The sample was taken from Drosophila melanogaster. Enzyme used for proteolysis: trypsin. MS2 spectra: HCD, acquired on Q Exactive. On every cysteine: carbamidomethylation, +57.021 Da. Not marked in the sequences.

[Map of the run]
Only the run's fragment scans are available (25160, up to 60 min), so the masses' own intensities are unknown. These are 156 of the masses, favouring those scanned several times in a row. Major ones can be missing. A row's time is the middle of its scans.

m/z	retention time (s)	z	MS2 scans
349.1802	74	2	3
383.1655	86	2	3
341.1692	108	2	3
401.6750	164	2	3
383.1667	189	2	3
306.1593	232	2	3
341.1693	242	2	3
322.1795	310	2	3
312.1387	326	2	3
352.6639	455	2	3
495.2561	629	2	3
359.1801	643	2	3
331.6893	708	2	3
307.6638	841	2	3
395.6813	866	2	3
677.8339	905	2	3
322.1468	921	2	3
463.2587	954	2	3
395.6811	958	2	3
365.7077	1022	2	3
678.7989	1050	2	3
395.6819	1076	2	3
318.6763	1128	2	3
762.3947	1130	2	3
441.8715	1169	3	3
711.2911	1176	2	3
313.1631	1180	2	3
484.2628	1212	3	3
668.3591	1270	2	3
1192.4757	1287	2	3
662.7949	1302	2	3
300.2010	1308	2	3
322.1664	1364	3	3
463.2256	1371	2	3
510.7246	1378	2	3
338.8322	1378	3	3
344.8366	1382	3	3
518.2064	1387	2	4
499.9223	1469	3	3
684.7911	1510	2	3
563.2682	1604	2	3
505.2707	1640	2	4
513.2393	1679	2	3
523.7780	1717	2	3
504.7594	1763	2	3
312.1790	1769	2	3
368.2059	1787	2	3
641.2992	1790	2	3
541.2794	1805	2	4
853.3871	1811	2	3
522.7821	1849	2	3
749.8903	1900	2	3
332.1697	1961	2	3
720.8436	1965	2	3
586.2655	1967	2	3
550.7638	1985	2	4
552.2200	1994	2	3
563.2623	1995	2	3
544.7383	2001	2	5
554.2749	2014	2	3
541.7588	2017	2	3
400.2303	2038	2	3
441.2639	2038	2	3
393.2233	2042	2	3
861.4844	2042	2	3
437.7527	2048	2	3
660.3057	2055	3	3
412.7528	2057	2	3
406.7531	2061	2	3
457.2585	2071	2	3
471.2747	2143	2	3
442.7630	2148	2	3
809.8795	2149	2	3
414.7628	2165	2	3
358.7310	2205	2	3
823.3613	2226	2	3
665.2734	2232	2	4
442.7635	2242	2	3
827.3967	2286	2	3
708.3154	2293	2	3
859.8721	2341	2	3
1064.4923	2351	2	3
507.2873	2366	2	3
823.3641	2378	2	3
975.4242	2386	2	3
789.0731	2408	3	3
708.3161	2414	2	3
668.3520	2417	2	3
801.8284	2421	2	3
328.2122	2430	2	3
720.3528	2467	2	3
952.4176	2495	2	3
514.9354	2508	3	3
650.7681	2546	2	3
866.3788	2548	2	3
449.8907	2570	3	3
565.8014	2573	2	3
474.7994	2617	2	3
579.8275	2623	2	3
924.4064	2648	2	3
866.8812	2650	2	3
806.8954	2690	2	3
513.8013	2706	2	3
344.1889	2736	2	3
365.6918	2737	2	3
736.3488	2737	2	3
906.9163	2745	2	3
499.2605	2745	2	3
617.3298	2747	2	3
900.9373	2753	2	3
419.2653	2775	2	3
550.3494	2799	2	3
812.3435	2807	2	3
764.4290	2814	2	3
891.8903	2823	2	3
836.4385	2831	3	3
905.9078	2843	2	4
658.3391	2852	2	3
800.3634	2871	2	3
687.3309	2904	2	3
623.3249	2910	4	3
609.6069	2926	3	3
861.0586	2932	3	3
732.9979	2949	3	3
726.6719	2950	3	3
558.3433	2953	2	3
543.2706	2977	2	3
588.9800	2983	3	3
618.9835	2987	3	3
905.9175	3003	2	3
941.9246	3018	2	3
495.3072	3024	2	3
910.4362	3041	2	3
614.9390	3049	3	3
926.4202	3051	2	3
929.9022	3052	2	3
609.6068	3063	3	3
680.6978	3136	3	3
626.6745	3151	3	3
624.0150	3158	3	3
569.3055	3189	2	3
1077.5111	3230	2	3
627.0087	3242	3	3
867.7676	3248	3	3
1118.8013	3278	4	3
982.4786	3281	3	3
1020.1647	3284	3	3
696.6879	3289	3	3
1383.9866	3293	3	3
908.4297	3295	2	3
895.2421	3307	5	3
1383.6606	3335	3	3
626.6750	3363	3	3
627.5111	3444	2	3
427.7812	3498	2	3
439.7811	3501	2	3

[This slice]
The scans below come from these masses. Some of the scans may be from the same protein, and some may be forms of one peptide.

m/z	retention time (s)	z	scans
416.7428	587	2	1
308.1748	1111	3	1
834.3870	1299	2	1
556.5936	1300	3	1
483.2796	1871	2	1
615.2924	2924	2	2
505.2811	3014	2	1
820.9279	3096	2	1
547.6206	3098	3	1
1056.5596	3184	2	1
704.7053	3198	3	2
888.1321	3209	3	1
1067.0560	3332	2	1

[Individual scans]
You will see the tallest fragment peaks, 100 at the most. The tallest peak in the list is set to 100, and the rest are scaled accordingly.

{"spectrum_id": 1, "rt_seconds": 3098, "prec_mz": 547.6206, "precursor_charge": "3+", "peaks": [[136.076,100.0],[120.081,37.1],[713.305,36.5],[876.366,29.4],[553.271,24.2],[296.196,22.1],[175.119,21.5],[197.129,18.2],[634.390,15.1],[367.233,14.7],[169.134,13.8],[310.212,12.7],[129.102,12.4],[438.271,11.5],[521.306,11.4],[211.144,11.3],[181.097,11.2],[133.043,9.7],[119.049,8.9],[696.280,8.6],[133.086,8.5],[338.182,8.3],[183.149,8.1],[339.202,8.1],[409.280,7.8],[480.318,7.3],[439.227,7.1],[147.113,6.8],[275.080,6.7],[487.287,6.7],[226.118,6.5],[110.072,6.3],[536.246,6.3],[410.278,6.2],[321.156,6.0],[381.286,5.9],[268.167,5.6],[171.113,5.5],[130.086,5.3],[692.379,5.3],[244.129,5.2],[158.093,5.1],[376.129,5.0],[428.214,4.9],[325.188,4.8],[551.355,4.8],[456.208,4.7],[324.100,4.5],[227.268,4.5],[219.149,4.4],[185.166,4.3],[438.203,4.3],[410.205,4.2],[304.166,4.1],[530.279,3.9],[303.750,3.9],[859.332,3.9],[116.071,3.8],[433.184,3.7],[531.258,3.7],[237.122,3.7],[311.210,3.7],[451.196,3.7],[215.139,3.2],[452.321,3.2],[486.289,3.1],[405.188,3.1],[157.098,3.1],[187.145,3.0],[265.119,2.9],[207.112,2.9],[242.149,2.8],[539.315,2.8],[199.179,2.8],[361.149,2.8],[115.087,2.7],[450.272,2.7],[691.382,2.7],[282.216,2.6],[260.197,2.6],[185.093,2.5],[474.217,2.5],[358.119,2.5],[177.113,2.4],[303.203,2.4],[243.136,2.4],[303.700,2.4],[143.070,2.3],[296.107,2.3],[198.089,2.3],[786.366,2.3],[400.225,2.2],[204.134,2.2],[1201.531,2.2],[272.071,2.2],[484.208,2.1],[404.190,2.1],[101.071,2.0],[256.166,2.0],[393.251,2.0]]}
Fragment matches: 136.076: immonium Y, 713.305: y5, 876.366: y6, 553.271: y4, 296.196: int. PVV, 175.119: y1, 197.129: int. PV, 634.390: b7-H2O, 367.233: int. PVVA, 169.134: int. PV-CO, 310.212: b3, 438.271: int. PVVAA, 211.144: b2, 133.043: immonium C(cam), 696.280: y5-NH3, 338.182: y2, 183.149: a2, 409.280: b4, 480.318: b5, 439.227: y3, 275.080: int. CN, 226.118: int. AAT-H2O, 536.246: y4-NH3, 321.156: y2-NH3, 381.286: a4, 171.113: int. VA, 244.129: int. AAT, 158.093: y1-NH3, 376.129: int. CNT, 551.355: b6, 324.100: int. YC, 859.332: y6-NH3, 237.122: int. TY-CO, 215.139: int. TI, 452.321: a5, 187.145: int. TI-CO, 265.119: int. TY, 242.149: int. VAA, 539.315: int. PVVAAT, 282.216: a3, 358.119: int. CNT-H2O, 296.107: int. YC-CO
Candidate: LPVVAATIYCNTYR, probability 0.99

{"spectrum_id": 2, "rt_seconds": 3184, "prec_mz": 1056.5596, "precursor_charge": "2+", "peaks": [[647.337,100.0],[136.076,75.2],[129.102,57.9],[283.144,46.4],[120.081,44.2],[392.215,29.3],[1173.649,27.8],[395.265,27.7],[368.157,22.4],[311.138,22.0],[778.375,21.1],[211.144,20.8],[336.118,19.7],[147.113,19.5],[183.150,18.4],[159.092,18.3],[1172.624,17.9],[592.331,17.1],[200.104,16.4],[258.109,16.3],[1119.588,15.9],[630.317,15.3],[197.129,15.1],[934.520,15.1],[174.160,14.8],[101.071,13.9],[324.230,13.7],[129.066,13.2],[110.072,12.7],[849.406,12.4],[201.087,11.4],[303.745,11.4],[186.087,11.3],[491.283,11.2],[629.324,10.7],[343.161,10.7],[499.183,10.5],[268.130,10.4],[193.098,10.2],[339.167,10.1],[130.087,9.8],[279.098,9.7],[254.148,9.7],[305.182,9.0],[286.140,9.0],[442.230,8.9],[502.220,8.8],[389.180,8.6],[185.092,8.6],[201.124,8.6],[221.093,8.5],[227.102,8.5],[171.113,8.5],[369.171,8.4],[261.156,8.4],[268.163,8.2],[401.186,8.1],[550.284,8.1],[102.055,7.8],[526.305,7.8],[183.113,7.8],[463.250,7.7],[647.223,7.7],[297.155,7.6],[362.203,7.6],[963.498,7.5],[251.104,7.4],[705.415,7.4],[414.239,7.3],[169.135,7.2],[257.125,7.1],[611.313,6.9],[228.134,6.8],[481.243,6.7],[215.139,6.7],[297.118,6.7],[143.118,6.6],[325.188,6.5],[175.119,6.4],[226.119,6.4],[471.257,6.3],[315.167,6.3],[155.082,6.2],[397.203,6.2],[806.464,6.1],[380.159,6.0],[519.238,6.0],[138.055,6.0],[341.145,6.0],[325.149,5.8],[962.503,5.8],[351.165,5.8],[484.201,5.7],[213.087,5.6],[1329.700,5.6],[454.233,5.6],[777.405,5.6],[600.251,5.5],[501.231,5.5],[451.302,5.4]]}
Fragment matches: 647.337: y6, 129.102: y1-H2O, 395.265: int. PIIA, 368.157: b5-H2O, 311.138: b4-H2O, 778.375: y7, 147.113: y1, 1172.624: y11, 200.104: b3, 258.109: int. AEG, 630.317: y6-NH3, 101.071: a2, 324.230: int. PII, 129.066: b2, 849.406: y8, 629.324: y6-H2O, 343.161: int. GLDG, 130.087: y1-NH3, 254.148: int. GVP, 286.140: int. GLD, 261.156: y2, 550.284: y5, 102.055: immonium E, 526.305: int. PIIAM, 463.250: y4, 362.203: y3, 228.134: int. GLG, 481.243: b6-H2O, 962.503: y9, 501.231: int. PSTTN
Candidate: GAAEGLDGLGVPIIAMPSTTNK, probability 0.90

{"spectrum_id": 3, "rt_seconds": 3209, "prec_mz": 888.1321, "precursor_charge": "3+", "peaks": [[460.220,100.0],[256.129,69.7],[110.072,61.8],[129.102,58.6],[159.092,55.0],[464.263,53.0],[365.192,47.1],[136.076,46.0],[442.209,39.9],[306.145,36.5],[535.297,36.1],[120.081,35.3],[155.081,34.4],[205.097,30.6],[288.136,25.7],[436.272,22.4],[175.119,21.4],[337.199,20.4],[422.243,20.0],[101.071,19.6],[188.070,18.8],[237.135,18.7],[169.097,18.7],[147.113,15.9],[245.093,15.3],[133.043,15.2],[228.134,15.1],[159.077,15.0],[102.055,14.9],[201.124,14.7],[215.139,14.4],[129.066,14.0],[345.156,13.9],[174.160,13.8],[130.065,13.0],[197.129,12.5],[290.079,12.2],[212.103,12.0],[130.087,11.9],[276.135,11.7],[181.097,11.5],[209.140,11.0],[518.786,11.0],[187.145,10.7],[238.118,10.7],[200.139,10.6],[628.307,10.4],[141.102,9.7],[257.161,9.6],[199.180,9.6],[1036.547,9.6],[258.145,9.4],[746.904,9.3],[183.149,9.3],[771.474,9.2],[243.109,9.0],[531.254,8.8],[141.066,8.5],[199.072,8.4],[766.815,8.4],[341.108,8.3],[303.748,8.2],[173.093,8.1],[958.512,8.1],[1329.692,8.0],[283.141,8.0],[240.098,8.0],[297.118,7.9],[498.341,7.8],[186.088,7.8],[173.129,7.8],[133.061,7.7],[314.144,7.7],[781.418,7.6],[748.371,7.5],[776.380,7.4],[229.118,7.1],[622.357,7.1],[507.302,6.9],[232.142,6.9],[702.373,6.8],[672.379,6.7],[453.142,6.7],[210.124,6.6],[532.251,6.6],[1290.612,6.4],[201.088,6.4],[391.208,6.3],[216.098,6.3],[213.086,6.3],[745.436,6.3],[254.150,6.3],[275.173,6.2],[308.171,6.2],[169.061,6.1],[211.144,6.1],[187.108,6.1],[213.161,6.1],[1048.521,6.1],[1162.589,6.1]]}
Fragment matches: 460.220: y4, 256.129: int. PGT, 110.072: immonium H, 159.092: immonium W, 464.263: b5, 365.192: b4, 442.209: y4-H2O, 306.145: y2, 535.297: b6, 205.097: y1, 288.136: y2-H2O, 337.199: a4, 101.071: a2, 228.134: b3, 102.055: immonium E, 129.066: b2, 345.156: y3-H2O, 518.786: b11++, 238.118: int. PGT-H2O, 200.139: a3, 628.307: y6, 258.145: int. ASV, 746.904: b16++, 531.254: y5, 781.418: b17-H2O++, 507.302: a6, 702.373: b15-H2O++, 210.124: b3-H2O, 391.208: int. PGHV, 745.436: b8, 308.171: int. AVH
Candidate: GAVHVAPLPGHVQSAASVNLEPAPGTW, probability 0.99

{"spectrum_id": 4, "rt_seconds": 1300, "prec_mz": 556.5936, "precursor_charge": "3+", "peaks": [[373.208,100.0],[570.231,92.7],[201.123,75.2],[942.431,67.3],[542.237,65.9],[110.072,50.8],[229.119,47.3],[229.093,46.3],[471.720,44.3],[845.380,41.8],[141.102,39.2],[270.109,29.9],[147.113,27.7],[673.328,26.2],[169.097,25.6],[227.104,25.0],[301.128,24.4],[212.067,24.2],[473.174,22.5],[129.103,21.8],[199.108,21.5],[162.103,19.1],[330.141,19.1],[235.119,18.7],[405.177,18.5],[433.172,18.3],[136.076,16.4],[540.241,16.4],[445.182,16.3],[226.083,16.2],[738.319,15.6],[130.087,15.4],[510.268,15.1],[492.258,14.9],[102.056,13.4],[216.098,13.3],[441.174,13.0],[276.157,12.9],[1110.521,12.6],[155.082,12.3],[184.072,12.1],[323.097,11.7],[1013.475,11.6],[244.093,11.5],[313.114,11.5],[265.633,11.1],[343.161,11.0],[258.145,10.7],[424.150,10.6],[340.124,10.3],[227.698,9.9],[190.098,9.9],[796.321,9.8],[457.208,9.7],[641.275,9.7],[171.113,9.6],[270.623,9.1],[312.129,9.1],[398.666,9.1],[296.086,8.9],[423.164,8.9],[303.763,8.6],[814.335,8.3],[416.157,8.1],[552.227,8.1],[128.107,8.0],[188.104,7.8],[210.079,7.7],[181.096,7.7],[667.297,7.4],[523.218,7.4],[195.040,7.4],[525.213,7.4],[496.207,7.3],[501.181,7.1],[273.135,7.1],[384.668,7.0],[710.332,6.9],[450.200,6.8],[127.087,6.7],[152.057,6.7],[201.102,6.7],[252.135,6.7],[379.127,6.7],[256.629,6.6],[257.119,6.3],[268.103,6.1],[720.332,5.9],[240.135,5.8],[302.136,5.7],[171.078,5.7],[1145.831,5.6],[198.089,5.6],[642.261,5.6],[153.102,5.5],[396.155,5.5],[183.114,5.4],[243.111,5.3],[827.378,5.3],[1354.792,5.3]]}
Fragment matches: 373.208: y3, 570.231: int. PGDYH, 201.123: a2, 942.431: y8, 110.072: immonium H, 229.119: b2, 471.720: y8++, 845.380: y7, 270.109: int. PGD, 147.113: y1, 673.328: y5, 129.103: y1-H2O, 330.141: int. NNT, 433.172: int. PGDY, 136.076: immonium Y, 540.241: b5-H2O, 130.087: y1-NH3, 510.268: y4, 492.258: y4-H2O, 102.056: immonium E, 276.157: y2, 1110.521: y10, 1013.475: y9, 343.161: b3, 258.145: y2-H2O, 457.208: b4, 312.129: int. NNT-H2O, 416.157: int. DYH, 720.332: y13++, 827.378: y7-H2O
Candidate: VENNTPAPGDYHPEK, probability 0.99

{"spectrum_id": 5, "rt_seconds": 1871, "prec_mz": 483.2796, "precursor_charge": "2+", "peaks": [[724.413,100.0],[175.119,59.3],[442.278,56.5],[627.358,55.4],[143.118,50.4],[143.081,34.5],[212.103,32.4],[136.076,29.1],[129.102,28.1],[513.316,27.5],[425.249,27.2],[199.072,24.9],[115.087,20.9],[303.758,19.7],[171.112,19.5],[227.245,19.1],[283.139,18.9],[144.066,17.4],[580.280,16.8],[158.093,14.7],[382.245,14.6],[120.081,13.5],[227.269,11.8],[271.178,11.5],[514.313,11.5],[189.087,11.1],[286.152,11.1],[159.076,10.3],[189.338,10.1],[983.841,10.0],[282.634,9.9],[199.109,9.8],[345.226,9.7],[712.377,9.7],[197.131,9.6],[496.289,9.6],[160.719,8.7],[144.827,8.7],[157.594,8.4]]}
Fragment matches: 724.413: y7, 175.119: y1, 442.278: y4, 627.358: y6, 143.118: int. AV-CO, 143.081: b2, 212.103: int. PN, 513.316: y5, 425.249: y4-NH3, 115.087: a2, 171.112: int. AV, 283.139: int. PNA, 158.093: y1-NH3, 271.178: y2-NH3, 345.226: y3, 197.131: int. VP, 496.289: y5-NH3
Candidate: AAVPNAPGLR, probability 0.99

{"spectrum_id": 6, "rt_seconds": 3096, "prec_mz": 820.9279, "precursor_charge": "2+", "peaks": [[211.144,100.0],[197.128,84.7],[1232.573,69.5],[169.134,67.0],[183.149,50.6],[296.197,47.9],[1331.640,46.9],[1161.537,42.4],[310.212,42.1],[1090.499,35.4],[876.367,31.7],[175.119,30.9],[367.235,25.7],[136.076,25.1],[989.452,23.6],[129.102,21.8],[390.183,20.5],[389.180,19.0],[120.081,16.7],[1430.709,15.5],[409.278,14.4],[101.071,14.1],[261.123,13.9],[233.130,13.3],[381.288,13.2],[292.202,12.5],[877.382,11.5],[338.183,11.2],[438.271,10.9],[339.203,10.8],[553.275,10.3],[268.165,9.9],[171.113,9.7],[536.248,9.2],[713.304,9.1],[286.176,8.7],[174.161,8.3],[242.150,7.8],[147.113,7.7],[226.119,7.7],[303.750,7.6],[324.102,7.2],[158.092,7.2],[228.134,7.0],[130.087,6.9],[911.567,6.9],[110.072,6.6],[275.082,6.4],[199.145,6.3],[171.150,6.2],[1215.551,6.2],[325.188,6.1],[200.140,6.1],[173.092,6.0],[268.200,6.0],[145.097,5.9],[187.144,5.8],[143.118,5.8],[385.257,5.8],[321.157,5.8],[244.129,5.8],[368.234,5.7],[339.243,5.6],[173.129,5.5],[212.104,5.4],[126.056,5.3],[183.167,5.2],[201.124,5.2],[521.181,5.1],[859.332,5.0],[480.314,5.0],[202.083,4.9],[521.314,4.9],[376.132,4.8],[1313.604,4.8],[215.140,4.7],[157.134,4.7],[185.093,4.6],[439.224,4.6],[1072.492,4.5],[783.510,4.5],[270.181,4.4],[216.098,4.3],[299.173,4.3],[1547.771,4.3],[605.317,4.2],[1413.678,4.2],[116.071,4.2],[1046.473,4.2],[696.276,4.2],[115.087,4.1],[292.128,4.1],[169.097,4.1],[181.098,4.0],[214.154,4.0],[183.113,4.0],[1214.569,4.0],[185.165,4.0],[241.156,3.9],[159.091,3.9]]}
The same neutral mass as scan 1, in a different charge state and at about the same time. Recurring here: scan 1's b3, b4, b5, y1, y2, y4, y5 and y6.
Fragment matches: 211.144: b2, 197.128: int. PV, 1232.573: y10, 169.134: int. PV-CO, 183.149: a2, 296.197: int. PVV, 1331.640: y11, 1161.537: y9, 310.212: b3, 1090.499: y8, 876.367: y6, 175.119: y1, 367.235: int. PVVA, 136.076: immonium Y, 989.452: y7, 1430.709: y12, 409.278: b4, 381.288: a4, 292.202: b3-H2O, 338.183: y2, 438.271: int. PVVAA, 553.275: y4, 268.165: int. ATI-H2O, 171.113: int. VA, 536.248: y4-NH3, 713.304: y5, 286.176: int. ATI, 242.150: int. VAA, 226.119: int. AAT-H2O, 324.102: int. YC, 158.092: y1-NH3, 275.082: int. CN, 199.145: int. VV, 171.150: int. VV-CO, 1215.551: y10-NH3, 173.092: int. AT, 145.097: int. AT-CO, 187.144: int. TI-CO, 143.118: int. VA-CO, 321.157: y2-NH3, 244.129: int. AAT, 859.332: y6-NH3, 480.314: b5, 376.132: int. CNT, 215.140: int. TI, 1072.492: y8-H2O, 270.181: int. VVA, 216.098: int. NT, 1413.678: y12-NH3, 696.276: y5-NH3, 1214.569: y10-H2O
Candidate: LPVVAATIYCNTYR, probability 0.99

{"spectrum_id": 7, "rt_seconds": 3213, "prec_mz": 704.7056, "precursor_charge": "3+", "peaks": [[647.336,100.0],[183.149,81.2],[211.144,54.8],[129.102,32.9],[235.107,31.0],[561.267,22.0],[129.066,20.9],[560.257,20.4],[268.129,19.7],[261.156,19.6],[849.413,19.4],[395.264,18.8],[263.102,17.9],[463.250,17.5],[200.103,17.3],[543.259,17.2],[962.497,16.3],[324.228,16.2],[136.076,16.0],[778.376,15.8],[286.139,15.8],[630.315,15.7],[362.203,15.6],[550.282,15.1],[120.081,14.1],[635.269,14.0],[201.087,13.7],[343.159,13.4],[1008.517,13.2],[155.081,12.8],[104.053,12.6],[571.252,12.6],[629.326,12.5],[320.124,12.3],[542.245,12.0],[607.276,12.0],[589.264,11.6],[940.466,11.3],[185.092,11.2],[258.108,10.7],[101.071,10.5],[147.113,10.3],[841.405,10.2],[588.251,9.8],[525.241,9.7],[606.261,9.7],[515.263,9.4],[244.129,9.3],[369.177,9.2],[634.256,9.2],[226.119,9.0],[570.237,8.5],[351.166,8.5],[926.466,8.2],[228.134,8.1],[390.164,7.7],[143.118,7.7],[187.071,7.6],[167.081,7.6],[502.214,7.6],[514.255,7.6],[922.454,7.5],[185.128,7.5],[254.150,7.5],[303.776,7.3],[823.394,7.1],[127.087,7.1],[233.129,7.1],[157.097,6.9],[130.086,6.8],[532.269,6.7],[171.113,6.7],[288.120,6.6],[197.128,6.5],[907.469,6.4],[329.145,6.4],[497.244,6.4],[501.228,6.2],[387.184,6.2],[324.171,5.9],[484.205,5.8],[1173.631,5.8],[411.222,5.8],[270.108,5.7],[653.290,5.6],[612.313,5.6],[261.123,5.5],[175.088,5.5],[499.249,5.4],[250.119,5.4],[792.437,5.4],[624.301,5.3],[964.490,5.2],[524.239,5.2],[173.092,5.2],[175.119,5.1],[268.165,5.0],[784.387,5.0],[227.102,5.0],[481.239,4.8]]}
Same neutral mass as scan 2, in a different charge state and at about the same time. Recurring here: that scan's y2, y3, y4, y5, y6, y7, y8 and y9.
Fragment matches: 647.336: y6, 129.102: y1-H2O, 129.066: b2, 261.156: y2, 849.413: y8, 395.264: int. PIIA, 463.250: y4, 200.103: b3, 962.497: y9, 324.228: int. PII, 778.376: y7, 286.139: int. GLD, 630.315: y6-NH3, 362.203: y3, 550.282: y5, 343.159: int. GLDG, 104.053: immonium M, 629.326: y6-H2O, 940.466: b11, 258.108: int. AEG, 101.071: a2, 147.113: y1, 841.405: b10, 244.129: y2-NH3, 228.134: int. GLG, 922.454: b11-H2O, 254.150: int. GVP, 823.394: b10-H2O, 130.086: y1-NH3, 532.269: y5-H2O, 329.145: b4, 501.228: int. PSTTN, 324.171: y6++, 653.290: b8-H2O, 499.249: b6, 173.092: y3-NH3++, 784.387: b9, 481.239: b6-H2O
Candidate: GAAEGLDGLGVPIIAMPSTTNK, probability 0.99

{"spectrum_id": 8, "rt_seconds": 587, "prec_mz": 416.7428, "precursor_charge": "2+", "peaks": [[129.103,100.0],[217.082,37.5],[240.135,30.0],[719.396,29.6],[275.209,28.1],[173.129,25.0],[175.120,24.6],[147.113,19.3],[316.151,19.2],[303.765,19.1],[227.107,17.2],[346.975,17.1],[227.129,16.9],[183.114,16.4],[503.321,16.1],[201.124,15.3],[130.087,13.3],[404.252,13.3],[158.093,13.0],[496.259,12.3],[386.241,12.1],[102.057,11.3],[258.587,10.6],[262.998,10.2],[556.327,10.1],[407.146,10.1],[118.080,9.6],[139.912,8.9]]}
Fragment matches: 129.103: y1-H2O, 719.396: y6, 275.209: y2, 173.129: a2, 147.113: y1, 316.151: int. SEV, 183.114: b2-H2O, 503.321: y4, 201.124: b2, 130.087: y1-NH3, 404.252: y3, 386.241: y3-H2O, 102.057: immonium E
Candidate: ISEVEKK, probability 0.95

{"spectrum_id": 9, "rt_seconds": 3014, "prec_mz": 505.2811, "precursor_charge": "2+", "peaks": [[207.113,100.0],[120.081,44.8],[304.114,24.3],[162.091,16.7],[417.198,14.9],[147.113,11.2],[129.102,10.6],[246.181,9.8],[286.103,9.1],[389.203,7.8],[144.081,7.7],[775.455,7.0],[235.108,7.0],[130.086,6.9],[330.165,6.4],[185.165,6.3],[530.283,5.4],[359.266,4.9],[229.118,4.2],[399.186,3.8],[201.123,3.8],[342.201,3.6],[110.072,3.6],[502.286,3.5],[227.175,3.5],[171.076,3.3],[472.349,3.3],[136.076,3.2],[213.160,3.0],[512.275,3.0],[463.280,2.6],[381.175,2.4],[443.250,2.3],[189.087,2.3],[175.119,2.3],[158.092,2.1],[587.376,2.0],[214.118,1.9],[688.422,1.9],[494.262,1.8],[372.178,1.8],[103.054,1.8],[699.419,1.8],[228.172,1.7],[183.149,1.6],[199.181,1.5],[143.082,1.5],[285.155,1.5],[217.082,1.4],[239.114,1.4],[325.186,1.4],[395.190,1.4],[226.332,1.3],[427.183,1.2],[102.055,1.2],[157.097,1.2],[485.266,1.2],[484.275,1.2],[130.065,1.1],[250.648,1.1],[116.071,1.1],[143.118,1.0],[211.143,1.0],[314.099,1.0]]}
Fragment matches: 207.113: a2, 120.081: immonium F, 304.114: int. STD, 417.198: int. STDL, 147.113: y1, 129.102: y1-H2O, 246.181: y2, 286.103: int. STD-H2O, 775.455: y7, 235.108: b2, 130.086: y1-NH3, 330.165: int. TDL, 185.165: int. LV-CO, 359.266: y3, 229.118: int. DL, 201.123: int. DL-CO, 342.201: int. DLL, 227.175: int. LL, 171.076: int. ST-H2O, 472.349: y4, 213.160: int. LV, 443.250: int. TDLL, 189.087: int. ST, 587.376: y5, 688.422: y6, 228.172: y2-H2O, 199.181: int. LL-CO, 217.082: int. TD
Candidate: SFSTDLLVK, probability 0.99

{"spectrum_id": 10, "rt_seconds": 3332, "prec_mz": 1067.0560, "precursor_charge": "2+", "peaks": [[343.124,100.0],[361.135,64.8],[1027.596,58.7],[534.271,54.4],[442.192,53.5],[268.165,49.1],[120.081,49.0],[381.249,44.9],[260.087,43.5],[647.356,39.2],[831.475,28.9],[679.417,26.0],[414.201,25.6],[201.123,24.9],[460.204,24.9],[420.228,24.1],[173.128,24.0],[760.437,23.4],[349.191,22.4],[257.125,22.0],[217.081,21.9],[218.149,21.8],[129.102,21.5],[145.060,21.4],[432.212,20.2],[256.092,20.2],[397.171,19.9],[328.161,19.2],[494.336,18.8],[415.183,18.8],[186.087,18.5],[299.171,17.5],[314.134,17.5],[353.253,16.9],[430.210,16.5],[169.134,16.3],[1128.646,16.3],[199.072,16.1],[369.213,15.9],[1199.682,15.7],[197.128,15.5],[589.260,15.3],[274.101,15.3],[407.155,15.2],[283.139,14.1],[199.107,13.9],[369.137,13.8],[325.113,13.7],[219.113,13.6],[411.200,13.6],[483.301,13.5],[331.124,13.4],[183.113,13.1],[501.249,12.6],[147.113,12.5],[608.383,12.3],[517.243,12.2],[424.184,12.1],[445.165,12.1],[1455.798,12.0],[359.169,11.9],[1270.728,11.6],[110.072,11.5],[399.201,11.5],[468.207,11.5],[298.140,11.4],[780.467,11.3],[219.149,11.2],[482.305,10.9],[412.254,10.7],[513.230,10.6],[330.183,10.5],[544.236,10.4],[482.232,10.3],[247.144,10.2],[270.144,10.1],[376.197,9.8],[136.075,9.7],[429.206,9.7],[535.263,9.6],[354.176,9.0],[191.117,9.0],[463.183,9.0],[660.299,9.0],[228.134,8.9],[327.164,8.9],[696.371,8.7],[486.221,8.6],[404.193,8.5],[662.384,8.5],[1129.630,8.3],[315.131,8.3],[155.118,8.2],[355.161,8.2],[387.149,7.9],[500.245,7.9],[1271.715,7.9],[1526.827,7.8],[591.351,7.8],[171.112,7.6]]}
Fragment matches: 343.124: b4-H2O, 361.135: b4, 1027.596: y10, 534.271: y5, 442.192: b5-H2O, 268.165: int. PVA, 120.081: immonium F, 381.249: int. PVAL, 260.087: b3, 647.356: y6, 831.475: y8, 201.123: y2-NH3, 460.204: b5, 420.228: y4, 760.437: y7, 349.191: y3, 257.125: int. AGGA, 217.081: int. DT, 218.149: y2, 129.102: y1-H2O, 145.060: b2, 432.212: a5, 256.092: int. GDT-H2O, 494.336: int. PVALL, 186.087: int. NA, 299.171: int. LNA, 430.210: int. LNAM, 169.134: int. PV-CO, 1128.646: y11, 199.072: int. DT-H2O, 369.213: int. ATPV, 1199.682: y12, 197.128: int. PV, 589.260: b6-H2O, 274.101: int. GDT, 199.107: int. TP, 219.113: int. FA, 147.113: y1, 517.243: y5-NH3, 1455.798: y16, 1270.728: y13, 219.149: int. VF-CO, 412.254: int. ALLN, 247.144: int. VF, 270.144: int. ATP, 191.117: int. FA-CO, 660.299: b7-H2O, 228.134: int. LN, 1526.827: y17, 171.112: int. VA
Candidate: SGDTVFAGGAAATPVALLNAMAK, probability 0.99

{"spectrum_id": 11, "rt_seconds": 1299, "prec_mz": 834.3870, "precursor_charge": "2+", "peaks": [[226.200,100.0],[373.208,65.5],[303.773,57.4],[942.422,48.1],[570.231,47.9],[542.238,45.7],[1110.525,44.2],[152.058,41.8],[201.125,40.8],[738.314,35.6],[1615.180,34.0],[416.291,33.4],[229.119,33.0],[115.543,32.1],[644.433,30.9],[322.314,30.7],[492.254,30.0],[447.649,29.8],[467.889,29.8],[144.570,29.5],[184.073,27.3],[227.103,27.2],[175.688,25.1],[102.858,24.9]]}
The same neutral mass as scan 4, at another charge and at about the same time. Recurring here: scan 4's b2, y3, y8 and y10.
Fragment matches: 373.208: y3, 942.422: y8, 570.231: int. PGDYH, 1110.525: y10, 201.125: a2, 229.119: b2, 492.254: y4-H2O
Candidate: VENNTPAPGDYHPEK, probability 0.90

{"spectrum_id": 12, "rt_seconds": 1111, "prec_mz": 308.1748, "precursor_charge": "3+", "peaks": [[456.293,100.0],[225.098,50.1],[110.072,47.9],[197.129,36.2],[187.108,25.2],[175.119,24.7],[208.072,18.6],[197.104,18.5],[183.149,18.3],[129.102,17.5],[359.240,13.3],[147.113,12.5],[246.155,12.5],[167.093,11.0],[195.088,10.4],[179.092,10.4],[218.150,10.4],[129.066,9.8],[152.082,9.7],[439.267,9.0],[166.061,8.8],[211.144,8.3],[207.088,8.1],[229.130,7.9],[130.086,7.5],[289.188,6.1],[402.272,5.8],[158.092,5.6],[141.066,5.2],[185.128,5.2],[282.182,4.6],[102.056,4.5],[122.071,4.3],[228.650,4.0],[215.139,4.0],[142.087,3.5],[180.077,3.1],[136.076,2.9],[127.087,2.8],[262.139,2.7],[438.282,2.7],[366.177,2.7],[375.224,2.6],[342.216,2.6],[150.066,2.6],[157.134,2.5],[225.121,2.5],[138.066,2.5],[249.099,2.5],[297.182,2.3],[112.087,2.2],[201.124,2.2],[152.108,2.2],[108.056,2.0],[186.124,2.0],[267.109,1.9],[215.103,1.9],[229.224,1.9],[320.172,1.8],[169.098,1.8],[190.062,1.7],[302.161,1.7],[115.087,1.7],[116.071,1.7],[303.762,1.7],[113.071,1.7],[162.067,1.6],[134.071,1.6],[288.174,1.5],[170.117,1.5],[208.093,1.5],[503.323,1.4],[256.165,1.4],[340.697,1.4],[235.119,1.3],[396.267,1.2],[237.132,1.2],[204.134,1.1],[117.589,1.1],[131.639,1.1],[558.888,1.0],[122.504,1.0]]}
Fragment matches: 456.293: y4, 110.072: immonium H, 175.119: y1, 359.240: y3, 246.155: y2, 439.267: y4-NH3, 229.130: y2-NH3, 158.092: y1-NH3, 282.182: int. PIA, 102.056: a1, 228.650: y4++, 215.139: a2, 438.282: y4-H2O, 342.216: y3-NH3, 225.121: b2-H2O, 297.182: y5++, 112.087: immonium R-NH3, 340.697: y6++
Candidate: ELSHPIAR, probability 0.99

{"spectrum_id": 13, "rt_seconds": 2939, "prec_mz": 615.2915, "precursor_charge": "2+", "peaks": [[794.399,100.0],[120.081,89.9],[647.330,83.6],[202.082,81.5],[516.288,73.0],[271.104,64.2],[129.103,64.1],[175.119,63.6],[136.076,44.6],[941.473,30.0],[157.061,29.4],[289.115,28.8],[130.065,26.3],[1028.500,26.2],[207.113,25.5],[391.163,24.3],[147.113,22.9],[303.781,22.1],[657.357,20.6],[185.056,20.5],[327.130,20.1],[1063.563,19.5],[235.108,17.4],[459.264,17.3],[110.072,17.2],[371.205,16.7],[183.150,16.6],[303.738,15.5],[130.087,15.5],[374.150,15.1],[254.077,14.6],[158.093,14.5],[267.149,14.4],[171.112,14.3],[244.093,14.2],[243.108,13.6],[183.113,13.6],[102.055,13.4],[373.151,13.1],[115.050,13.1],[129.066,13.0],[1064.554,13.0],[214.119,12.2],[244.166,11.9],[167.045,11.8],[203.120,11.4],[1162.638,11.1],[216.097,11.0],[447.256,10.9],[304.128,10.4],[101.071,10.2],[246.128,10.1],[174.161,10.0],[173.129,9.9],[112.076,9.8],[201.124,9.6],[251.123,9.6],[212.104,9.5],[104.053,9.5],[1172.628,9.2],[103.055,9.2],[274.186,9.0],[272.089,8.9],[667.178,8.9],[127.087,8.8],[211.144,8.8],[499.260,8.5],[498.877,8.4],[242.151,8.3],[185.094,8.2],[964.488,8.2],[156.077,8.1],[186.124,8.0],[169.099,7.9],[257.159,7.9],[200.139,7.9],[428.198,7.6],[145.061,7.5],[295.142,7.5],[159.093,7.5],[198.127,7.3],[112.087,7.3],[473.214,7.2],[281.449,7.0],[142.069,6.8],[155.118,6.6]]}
Fragment matches: 794.399: y7, 120.081: immonium F, 647.330: y6, 202.082: b2, 516.288: y5, 271.104: b3-H2O, 175.119: y1, 941.473: y8, 289.115: b3, 1028.500: y9, 207.113: int. SF-CO, 185.056: b2-NH3, 235.108: int. SF, 459.264: y4, 371.205: y3-NH3, 374.150: int. MGAN, 158.093: y1-NH3, 267.149: int. FF-CO, 243.108: int. GAN, 129.066: int. GA, 214.119: int. NV, 101.071: int. GA-CO, 104.053: immonium M, 274.186: y2, 272.089: b3-NH3, 499.260: y5-NH3, 186.124: int. NV-CO, 257.159: y2-NH3, 295.142: int. FF, 112.087: immonium R-NH3
Candidate: SNSFFMGANVR, probability 0.99

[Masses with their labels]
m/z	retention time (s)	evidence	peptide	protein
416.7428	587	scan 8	ISEVEKK	GM14349p (Q9VAC1)
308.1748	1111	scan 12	ELSHPIAR	GM14349p (Q9VAC1)
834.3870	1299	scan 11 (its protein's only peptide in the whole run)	VENNTPAPGDYHPEK	Uncharacterized protein, isoform I (M9PB71) (rests on one peptide)
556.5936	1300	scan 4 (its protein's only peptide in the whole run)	VENNTPAPGDYHPEK	Uncharacterized protein, isoform I (M9PB71) (rests on one peptide)
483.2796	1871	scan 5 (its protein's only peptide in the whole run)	AAVPNAPGLR	Trap1 (rests on one peptide)
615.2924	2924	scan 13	SNSFFMGANVR	GM14349p (Q9VAC1)
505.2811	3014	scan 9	SFSTDLLVK	Cs1
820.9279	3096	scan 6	LPVVAATIYCNTYR	Cs1
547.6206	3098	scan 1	LPVVAATIYCNTYR	Cs1
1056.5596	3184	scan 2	GAAEGLDGLGVPIIAMPSTTNK	GM14349p (Q9VAC1)
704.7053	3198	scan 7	GAAEGLDGLGVPIIAMPSTTNK	GM14349p (Q9VAC1)
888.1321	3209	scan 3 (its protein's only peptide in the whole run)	GAVHVAPLPGHVQSAASVNLEPAPGTW	RH70420p (Q8MYS9) (rests on one peptide)
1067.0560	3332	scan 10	SGDTVFAGGAAATPVALLNAMAK	GM14349p (Q9VAC1)

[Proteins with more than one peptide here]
- Scans 1, 6 and 9: 2 peptides of Probable citrate synthase, mitochondrial (Cs1, Q9W401). These scans cover residues 210-223 and 452-460 of its 464 residues.
- Scans 2, 7, 8, 10, 12 and 13: 5 peptides of GM14349p (anon-WO0153538.36, Q9VAC1). These scans cover residues 37-44, 60-82, 116-126, 230-236 and 383-404 of its 477 residues.